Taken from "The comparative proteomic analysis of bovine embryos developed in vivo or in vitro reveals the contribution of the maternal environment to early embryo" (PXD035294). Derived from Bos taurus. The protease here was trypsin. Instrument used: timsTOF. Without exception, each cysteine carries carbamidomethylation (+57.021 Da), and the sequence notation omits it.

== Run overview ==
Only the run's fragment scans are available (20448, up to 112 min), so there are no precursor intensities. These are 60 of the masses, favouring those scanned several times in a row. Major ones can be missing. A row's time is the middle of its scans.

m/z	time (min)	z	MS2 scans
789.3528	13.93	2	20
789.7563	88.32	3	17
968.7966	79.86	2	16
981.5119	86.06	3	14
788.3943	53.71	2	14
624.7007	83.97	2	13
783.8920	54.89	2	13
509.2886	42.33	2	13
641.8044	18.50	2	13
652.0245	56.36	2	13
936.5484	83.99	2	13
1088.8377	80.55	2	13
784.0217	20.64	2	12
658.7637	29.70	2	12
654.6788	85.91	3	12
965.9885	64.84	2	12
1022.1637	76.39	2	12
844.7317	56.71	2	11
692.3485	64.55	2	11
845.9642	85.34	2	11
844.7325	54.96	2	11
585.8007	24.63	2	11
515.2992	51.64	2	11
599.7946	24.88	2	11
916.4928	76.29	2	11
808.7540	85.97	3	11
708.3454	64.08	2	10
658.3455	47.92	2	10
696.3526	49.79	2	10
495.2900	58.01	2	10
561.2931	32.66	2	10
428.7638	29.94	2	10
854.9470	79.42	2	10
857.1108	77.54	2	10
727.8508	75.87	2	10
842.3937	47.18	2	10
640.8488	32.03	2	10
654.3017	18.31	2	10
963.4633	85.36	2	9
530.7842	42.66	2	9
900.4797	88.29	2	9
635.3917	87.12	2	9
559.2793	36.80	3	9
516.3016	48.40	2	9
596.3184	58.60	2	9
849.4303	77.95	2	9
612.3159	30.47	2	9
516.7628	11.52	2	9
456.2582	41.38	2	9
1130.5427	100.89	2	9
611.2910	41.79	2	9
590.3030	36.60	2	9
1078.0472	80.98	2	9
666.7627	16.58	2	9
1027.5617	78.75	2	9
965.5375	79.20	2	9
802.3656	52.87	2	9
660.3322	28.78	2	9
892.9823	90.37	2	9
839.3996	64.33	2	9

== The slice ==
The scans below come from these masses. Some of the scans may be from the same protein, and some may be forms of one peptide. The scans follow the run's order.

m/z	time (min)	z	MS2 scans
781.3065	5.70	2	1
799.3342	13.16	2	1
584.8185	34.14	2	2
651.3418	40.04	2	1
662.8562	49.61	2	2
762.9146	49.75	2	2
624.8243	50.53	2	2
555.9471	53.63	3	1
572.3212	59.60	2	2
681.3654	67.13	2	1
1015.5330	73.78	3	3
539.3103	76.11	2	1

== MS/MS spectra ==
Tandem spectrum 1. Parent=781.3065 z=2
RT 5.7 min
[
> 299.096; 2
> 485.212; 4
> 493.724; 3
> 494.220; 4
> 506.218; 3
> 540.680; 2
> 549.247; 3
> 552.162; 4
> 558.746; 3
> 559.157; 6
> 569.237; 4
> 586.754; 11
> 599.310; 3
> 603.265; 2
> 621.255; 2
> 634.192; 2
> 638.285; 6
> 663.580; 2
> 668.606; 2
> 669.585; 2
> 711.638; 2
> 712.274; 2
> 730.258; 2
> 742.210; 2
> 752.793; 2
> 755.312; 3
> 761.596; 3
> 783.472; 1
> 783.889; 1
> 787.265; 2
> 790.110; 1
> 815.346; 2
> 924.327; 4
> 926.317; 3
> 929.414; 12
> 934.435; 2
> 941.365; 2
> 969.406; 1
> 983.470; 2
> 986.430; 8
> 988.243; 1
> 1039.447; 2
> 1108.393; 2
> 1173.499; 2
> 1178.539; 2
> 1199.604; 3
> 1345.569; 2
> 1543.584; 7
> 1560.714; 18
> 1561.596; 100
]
Marked peaks:
y5	638.285
y8	929.414
y9	986.430
y9^2	493.724
y11^2	586.754
y14^2	752.793
b9	787.265
b10	924.327
y5-17	621.255
y7-17	815.346
y9-17	969.406
y9-17^2	485.212
y10-18^2	549.247
precursor	1561.596
Top candidate: GGCDGEGPGHGYQDR
Confidence: 0.99

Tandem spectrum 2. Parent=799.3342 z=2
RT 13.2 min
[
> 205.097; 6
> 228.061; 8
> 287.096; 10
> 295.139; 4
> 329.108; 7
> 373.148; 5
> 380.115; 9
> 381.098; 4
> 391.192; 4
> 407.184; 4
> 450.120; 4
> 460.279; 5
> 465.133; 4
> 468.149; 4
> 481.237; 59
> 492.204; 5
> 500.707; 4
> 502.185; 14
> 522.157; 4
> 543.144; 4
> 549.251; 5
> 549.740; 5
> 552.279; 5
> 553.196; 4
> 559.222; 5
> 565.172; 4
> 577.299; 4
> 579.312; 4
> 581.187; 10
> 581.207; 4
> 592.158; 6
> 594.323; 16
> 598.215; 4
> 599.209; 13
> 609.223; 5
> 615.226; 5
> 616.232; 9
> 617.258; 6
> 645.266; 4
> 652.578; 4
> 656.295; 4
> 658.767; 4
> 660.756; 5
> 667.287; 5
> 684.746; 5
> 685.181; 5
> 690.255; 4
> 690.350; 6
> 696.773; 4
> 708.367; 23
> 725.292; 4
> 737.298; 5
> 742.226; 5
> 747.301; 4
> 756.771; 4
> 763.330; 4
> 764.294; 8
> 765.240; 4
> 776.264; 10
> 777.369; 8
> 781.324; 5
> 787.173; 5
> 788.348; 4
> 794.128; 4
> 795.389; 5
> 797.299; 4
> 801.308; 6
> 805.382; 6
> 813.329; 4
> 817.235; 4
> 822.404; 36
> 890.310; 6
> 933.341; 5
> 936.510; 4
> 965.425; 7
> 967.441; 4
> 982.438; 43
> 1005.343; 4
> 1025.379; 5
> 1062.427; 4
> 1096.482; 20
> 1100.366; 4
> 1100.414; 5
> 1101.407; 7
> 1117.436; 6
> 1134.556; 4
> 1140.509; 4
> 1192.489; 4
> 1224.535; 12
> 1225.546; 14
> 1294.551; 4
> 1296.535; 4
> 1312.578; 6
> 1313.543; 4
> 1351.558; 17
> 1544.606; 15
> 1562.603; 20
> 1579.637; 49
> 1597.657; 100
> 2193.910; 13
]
Marked peaks:
y4	481.237
y5	594.323
y6	708.367
y7	822.404
y8	982.438
y9	1096.482
y10	1224.535
y11^2	656.295
b3	287.096
b5	502.185
b6	616.232
b7	776.264
b8	890.310
b10	1117.436
y5-17	577.299
y7-17	805.382
y8-17	965.425
y11-17	1294.551
y12-17	1351.558
b6-18	598.215
b6-17	599.209
b10-17	1100.414
precursor	1597.657
y10 13C	1225.546
Top candidate: NDGSQNCNNLGNYK
Confidence: 0.99

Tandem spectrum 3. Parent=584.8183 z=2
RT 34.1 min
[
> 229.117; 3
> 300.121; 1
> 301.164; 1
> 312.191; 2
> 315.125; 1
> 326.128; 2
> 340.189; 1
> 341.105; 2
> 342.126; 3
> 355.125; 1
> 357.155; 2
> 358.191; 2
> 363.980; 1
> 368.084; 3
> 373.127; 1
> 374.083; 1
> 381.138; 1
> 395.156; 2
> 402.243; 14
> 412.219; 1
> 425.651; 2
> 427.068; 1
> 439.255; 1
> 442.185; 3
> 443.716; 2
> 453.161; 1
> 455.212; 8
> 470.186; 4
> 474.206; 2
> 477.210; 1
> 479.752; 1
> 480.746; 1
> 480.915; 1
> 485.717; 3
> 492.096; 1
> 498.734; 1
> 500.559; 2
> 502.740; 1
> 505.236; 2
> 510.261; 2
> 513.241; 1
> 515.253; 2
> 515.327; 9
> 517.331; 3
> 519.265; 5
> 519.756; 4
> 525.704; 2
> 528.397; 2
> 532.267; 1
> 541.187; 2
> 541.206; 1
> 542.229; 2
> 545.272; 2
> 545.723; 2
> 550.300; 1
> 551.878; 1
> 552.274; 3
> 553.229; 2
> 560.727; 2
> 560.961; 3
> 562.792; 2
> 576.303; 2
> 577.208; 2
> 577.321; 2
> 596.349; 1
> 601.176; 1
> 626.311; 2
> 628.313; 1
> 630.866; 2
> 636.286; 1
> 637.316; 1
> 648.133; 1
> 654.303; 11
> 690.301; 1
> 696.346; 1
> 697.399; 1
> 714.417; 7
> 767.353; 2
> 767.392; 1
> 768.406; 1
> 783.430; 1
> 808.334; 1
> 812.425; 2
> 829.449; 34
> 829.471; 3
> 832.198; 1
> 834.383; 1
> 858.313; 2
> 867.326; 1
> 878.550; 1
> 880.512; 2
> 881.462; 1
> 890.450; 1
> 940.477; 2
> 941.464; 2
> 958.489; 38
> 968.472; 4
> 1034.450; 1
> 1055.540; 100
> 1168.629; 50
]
Marked peaks:
y3	402.243
y4	515.327
y6	714.417
y7	829.449
y8	958.489
y8^2	479.752
y9	1055.540
b3	340.189
b4	455.212
b6	654.303
b7	767.392
y6-17	697.399
y7-17	812.425
y8-18	940.477
y8-17	941.464
y9-18^2	519.265
y9-17^2	519.756
b6-18	636.286
a3	312.191
a6	626.311
precursor-17^2	576.303
precursor	1168.629
int. DQA	315.125
int. PED	342.126
int. PEDQ	470.186
Top candidate: LPEDQAIINR
Confidence: 0.99

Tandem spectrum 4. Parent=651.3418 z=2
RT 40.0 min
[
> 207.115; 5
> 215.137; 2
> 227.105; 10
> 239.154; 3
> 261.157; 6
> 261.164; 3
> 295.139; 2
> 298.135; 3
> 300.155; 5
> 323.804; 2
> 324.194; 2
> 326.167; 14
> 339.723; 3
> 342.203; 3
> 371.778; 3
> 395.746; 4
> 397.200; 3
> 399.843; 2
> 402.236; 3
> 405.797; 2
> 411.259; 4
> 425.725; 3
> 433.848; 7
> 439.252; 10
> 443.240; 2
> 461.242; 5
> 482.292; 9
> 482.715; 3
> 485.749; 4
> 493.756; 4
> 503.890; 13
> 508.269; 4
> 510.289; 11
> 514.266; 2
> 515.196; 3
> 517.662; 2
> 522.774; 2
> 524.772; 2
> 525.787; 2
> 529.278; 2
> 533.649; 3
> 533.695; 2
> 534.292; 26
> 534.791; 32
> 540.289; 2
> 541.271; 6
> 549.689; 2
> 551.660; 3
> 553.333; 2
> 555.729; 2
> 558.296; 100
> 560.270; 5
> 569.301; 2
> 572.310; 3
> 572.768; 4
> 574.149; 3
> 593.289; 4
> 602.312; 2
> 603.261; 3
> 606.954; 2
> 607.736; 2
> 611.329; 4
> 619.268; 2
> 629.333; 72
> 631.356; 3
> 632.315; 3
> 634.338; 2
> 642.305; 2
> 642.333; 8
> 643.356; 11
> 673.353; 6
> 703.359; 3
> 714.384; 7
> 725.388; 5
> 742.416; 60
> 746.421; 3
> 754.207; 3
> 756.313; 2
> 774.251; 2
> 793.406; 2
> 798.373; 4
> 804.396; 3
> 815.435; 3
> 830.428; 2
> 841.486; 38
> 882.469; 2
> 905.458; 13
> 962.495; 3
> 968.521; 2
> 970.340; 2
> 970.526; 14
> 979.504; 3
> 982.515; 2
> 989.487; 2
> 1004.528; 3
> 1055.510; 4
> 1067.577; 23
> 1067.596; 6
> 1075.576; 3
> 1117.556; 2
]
Marked peaks:
y5	461.242
y6	558.296
y7	629.333
y8	742.416
y9	841.486
y10	970.526
y11	1067.577
y11^2	534.292
b5	560.270
b6	673.353
y6-18	540.289
y6-17	541.271
y8-17	725.388
a2	207.115
precursor-18^2	642.333
int. PEV	326.167
int. EVL	342.203
int. PEVL	439.252
int. PEVLA	510.289
y11^2 13C	534.791
Top candidate: AYPEVLAPGGTAR
Confidence: 0.99

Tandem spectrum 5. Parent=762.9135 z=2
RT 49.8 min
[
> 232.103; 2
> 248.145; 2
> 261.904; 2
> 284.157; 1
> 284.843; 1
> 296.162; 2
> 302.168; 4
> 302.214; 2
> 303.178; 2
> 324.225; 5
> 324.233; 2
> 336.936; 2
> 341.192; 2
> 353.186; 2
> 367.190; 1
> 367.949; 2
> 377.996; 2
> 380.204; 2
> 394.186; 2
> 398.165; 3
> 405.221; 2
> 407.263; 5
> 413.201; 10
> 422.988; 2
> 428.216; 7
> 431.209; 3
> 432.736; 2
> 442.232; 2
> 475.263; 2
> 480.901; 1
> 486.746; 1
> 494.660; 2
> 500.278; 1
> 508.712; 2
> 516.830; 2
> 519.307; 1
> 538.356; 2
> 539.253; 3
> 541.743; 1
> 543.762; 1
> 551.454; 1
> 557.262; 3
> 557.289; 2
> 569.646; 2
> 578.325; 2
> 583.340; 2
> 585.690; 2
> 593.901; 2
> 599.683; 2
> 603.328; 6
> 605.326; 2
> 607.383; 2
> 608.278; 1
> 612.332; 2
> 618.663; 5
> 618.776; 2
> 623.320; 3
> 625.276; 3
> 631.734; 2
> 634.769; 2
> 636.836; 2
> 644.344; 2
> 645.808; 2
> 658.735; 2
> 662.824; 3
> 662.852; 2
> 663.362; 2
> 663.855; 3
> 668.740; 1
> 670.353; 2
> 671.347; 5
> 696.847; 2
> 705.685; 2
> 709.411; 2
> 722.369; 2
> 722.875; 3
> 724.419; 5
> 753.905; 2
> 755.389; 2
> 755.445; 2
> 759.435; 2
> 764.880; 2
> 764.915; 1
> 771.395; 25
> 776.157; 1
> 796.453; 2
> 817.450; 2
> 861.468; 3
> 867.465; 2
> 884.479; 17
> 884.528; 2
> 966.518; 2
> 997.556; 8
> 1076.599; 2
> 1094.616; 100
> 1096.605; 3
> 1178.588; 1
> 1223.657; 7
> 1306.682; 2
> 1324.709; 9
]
Marked peaks:
y4	428.216
y5	557.262
y6	670.353
y7	771.395
y8	884.479
y9	997.556
y10	1094.616
y11	1223.657
y11^2	612.332
y12	1324.709
y12^2	662.852
b3	302.168
b4	431.209
y3-18	353.186
y5-18	539.253
y8-17	867.465
y10-18	1076.599
y11-18^2	603.328
y12-18	1306.682
b3-18	284.157
b4-18	413.201
precursor-18^2	753.905
int. PII	324.225
int. PIITL	538.356
Top candidate: SITEPIITLEGHSK
Confidence: 0.99

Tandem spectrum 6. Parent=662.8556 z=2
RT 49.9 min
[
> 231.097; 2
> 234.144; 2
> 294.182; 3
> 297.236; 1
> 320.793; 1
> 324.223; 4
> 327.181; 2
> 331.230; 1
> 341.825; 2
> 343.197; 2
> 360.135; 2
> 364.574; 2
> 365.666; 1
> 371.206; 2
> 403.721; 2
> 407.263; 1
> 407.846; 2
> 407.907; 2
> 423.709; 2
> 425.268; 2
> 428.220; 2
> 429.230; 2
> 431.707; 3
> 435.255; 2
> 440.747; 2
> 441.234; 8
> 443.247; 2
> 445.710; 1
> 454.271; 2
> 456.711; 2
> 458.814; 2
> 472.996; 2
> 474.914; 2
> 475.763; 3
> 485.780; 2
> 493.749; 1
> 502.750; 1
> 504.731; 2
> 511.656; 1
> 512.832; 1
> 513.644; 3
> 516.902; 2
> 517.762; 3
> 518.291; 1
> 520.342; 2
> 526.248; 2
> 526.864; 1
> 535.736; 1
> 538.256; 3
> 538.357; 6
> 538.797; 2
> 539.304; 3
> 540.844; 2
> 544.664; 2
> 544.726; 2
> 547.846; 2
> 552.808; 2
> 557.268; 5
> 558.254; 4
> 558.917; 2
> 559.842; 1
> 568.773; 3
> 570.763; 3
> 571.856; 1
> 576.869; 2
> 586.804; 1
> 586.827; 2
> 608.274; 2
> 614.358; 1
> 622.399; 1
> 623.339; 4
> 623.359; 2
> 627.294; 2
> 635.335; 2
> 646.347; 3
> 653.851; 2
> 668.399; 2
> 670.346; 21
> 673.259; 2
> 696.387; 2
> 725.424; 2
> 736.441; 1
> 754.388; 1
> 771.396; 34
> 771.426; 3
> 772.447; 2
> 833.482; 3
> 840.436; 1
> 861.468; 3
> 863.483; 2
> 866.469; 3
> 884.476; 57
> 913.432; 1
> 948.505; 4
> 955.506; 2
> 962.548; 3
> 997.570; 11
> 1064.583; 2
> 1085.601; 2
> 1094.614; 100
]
Relative to scan 5, this peptide measures about 200.12 Da lighter. Shared peaks include scan 5's y4, y5, y6, y7, y8, y9 and y10. Shifted by that mass: scan 5's b4 to 231.097 (b2 here).
Marked peaks:
y2	234.144
y3	371.206
y4	428.220
y5	557.268
y6	670.346
y7	771.396
y8	884.476
y9	997.570
y10	1094.614
b2	231.097
b4	441.234
y8-18	866.469
y10-17^2	539.304
precursor-18^2	653.851
int. PIITL	538.357
Top candidate: TEPIITLEGHSK
Confidence: 0.99

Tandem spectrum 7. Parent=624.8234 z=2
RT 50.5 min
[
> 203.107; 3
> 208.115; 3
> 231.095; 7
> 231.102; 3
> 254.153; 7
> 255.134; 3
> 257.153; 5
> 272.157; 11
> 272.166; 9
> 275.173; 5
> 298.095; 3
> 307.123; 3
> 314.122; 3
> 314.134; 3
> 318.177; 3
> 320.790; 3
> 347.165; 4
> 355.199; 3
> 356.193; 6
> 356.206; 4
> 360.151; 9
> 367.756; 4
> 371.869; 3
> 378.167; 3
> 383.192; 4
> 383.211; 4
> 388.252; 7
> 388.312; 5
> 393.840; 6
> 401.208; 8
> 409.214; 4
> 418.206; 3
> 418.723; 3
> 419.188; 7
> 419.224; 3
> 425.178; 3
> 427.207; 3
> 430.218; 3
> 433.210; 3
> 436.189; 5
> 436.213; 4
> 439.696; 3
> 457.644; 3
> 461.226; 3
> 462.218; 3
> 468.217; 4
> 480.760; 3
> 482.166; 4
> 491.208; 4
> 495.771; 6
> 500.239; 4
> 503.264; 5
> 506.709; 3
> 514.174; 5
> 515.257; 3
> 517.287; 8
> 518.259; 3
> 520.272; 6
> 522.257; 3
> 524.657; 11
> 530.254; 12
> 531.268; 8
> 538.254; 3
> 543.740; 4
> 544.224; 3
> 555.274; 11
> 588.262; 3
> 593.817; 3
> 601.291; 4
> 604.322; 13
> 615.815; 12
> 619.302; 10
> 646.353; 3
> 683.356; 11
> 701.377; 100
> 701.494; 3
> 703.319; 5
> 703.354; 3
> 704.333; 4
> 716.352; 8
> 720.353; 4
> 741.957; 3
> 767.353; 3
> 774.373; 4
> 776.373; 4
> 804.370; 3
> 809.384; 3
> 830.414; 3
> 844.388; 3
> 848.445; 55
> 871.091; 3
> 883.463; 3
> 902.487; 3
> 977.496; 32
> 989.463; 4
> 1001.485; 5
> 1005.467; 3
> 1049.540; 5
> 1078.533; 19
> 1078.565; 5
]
Marked peaks:
y2	275.173
y3	388.252
y4	517.287
y5	604.322
y6	701.377
y7	848.445
y8	977.496
y9	1078.533
b3	272.157
b4	401.208
y6-18	683.356
y9-17^2	531.268
b3-18	254.153
b4-18	383.192
b5-18	530.254
precursor-18^2	615.815
int. TE	231.095
int. PSE	314.134
int. PSELQ	555.274
Top candidate: GLTEFPSELQK
Confidence: 0.99
Apparently also in the isolation window: VFDGIPPPYDK, charge 2, m/z 624.32; its peaks: b4 419.188, y5 619.302, y6 716.352, y9 1001.485

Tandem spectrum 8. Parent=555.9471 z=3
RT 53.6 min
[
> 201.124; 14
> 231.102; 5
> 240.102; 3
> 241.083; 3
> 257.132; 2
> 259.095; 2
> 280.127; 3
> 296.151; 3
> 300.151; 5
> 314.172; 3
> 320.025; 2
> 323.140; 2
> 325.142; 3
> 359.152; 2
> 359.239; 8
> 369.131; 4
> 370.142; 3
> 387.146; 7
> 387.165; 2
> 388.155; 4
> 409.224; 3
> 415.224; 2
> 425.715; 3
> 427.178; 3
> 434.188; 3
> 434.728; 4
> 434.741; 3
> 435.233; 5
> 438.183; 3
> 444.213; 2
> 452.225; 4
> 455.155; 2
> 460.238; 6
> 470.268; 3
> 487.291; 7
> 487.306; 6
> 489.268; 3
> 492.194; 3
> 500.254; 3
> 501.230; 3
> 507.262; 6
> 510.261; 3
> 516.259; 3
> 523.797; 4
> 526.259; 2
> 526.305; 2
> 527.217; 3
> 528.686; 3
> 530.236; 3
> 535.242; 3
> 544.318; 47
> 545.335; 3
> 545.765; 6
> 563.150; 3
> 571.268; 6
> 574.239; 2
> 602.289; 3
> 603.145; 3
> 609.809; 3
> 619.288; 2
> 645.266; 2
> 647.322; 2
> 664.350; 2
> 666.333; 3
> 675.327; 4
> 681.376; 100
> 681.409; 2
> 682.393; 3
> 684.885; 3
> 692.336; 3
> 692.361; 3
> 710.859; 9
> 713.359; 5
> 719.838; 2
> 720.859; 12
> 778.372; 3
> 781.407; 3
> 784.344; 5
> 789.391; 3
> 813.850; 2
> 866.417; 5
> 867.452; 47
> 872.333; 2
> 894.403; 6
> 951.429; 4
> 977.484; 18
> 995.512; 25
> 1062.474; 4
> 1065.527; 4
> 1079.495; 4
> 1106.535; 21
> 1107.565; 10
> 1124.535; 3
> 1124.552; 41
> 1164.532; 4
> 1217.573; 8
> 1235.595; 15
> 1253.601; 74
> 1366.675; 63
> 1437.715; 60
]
Marked peaks:
y3	359.239
y5	544.318
y6	681.376
y7	867.452
y8	995.512
y9	1124.552
y10	1253.601
y11	1366.675
y12	1437.715
b3	300.151
y4-17	470.268
y6-17	664.350
y7-17^2	425.715
y9-18	1106.535
y10-18	1235.595
y11-17^2	675.327
a2	201.124
int. ALE	314.172
int. EEQ	387.146
Top candidate: DLALEEQWHGQAIR
Confidence: 0.99

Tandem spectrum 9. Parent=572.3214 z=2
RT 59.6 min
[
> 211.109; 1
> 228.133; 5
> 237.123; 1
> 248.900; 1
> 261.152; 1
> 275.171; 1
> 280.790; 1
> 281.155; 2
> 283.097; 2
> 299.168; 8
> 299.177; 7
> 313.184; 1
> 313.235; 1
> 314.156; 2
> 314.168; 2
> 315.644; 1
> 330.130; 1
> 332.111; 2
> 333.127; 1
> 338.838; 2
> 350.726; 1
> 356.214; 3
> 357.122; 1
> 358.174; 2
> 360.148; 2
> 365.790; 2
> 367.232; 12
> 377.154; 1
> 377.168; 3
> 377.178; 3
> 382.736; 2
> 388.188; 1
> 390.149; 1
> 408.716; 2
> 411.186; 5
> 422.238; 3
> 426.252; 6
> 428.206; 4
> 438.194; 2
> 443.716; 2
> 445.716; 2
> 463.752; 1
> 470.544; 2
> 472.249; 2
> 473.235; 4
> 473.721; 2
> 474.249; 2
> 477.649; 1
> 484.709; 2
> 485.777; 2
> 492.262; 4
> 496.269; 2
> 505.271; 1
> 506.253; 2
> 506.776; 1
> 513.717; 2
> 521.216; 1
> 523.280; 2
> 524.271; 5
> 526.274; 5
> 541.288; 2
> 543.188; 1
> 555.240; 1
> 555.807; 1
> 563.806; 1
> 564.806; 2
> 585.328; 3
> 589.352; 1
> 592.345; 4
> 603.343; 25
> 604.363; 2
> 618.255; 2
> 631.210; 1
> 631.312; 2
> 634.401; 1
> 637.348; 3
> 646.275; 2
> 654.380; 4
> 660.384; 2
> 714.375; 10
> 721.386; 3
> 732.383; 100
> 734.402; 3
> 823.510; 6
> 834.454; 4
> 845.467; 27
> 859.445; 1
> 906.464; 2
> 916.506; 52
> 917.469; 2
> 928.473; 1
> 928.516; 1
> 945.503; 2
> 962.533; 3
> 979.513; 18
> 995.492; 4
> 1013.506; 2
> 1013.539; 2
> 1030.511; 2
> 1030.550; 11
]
Marked peaks:
y3	377.178
y5	603.343
y6	732.383
y7	845.467
y8	916.506
y9	1030.550
b2	228.133
b3	299.168
b6	654.380
y3-17	360.148
y4-18	472.249
y4-17	473.235
y5-18	585.328
y6-18	714.375
y9-18^2	506.776
b2-17	211.109
b3-18	281.155
b5-18	523.280
b5-17	524.271
b6-17	637.348
precursor-17^2	563.806
int. AIE	314.168
int. IEI	356.214
Top candidate: INAIEIISDR
Confidence: 0.99

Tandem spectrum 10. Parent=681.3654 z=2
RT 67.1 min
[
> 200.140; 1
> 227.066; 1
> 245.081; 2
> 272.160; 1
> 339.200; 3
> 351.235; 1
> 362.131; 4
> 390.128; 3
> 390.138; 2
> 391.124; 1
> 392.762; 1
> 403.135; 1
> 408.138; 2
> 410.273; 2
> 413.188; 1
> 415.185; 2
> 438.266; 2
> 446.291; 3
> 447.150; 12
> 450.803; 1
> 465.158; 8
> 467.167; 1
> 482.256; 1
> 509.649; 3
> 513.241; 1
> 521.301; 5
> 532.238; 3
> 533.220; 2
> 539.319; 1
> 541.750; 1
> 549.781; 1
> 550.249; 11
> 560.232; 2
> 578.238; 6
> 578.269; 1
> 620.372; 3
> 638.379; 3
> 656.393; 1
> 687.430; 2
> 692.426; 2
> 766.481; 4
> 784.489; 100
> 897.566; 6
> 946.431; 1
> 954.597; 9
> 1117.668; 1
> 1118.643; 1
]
Marked peaks:
y4	446.291
y7	687.430
y8	784.489
y9	897.566
y10	954.597
y11	1117.668
b2	245.081
b3	408.138
b4	465.158
b5	578.238
y8-18	766.481
b2-18	227.066
b3-18	390.128
b4-18	447.150
b5-18	560.232
a5	550.249
int. IPGA	339.200
int. PGALV	438.266
int. PGALVT	539.319
Top candidate: EDYGIPGALVTVK
Confidence: 0.99

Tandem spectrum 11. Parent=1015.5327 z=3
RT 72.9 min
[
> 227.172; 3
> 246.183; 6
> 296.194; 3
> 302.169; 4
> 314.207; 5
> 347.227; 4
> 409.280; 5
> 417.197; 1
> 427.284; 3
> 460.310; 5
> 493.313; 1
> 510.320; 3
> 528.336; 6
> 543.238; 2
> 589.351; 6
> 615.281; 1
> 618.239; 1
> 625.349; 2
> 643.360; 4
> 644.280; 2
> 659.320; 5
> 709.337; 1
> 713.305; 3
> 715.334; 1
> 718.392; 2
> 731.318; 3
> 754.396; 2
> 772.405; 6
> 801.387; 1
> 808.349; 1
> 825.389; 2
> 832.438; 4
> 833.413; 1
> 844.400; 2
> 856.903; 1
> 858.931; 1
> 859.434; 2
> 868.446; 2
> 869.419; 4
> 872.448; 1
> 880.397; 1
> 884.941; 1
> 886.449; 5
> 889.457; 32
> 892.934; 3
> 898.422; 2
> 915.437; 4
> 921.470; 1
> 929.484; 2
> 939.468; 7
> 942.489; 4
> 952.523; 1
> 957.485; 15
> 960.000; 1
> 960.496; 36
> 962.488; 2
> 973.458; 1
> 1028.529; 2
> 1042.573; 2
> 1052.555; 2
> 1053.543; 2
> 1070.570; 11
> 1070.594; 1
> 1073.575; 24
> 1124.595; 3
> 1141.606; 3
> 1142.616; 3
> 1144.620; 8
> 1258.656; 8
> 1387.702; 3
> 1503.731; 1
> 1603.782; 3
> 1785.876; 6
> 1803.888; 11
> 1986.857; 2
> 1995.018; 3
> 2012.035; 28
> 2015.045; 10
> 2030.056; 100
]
Marked peaks: none
Top candidate: no confident match
Some peaks fit a peptide that may have been co-isolated: LISLTDENALAGNEELTVK, charge 2, m/z 1015.53; its peaks: y2 246.183, b3 314.207, y3 347.227, y4 460.310, b5 528.336, b7 772.405, y7 832.438, b8 886.449, y8 889.457, b9 957.485, y9 960.496, b10 1070.570, b11 1141.606, y11 1144.620, y12 1258.656, y13 1387.702, y15 1603.782, y17 1803.888

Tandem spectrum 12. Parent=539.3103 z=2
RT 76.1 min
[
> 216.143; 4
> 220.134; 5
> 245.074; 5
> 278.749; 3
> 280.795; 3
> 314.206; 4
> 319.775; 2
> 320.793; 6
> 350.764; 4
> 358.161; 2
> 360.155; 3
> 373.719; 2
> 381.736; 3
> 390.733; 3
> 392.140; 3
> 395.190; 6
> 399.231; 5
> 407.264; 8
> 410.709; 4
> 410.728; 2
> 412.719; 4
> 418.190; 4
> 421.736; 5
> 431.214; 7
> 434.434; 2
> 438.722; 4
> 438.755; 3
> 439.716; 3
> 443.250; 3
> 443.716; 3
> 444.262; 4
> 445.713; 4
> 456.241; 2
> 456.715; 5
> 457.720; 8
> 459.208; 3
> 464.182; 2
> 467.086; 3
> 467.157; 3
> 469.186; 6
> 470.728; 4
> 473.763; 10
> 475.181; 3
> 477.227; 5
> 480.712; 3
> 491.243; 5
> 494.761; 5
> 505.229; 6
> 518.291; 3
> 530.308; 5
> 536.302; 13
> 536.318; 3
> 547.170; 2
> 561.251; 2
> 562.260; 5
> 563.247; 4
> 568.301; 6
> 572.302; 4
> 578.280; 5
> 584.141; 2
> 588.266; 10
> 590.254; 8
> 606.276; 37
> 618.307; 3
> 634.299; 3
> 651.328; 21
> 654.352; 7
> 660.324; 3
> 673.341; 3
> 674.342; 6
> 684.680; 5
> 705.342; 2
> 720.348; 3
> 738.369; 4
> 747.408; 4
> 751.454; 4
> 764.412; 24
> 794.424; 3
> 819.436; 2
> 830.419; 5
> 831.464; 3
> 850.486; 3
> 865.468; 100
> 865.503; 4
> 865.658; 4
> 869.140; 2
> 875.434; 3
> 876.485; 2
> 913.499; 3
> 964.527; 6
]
Marked peaks:
y3	407.264
y4	536.302
y5	651.328
y6	764.412
y7	865.468
y8	964.527
b3	314.206
y4-18	518.291
y5-17	634.299
y8-18^2	473.763
b8-18	913.499
precursor-18^2	530.308
int. DEF	392.140
int. TLDE	459.208
int. LDEF	505.229
Top candidate: LVTLDEFLK
Confidence: 0.99

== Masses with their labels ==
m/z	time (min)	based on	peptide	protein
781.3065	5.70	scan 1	GGCDGEGPGHGYQDR	Heterogeneous nuclear ribonucleoproteins A2/B1 (A0A3Q1NDV9)
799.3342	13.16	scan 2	NDGSQNCNNLGNYK	Heterogeneous nuclear ribonucleoproteins A2/B1 (A0A3Q1NDV9)
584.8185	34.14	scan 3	LPEDQAIINR	DHODH
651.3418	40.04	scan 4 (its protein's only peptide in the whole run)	AYPEVLAPGGTAR	GHDC (rests on one peptide)
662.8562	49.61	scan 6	TEPIITLEGHSK	CORO6
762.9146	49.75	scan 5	SITEPIITLEGHSK	CORO6
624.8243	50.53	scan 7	GLTEFPSELQK	LRRC57
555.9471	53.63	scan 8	DLALEEQWHGQAIR	ACCSL
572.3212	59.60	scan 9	INAIEIISDR	Heterogeneous nuclear ribonucleoproteins A2/B1 (A0A3Q1NDV9)
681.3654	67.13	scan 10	EDYGIPGALVTVK	Heterogeneous nuclear ribonucleoproteins A2/B1 (A0A3Q1NDV9)
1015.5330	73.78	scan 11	not assigned	-
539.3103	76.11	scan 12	LVTLDEFLK	NUCB2

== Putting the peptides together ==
- Scans 1, 2, 9 and 10: 4 peptides of Heterogeneous nuclear ribonucleoproteins A2/B1 (LOC538435, A0A3Q1NDV9). These scans cover residues 108-120, 146-155, 276-290 and 303-316 of its 372 residues.
- Scans 5 and 6: 2 peptides of Coronin (CORO6, A0AAA9TGK9). These scans cover residues 119-132 of its 581 residues.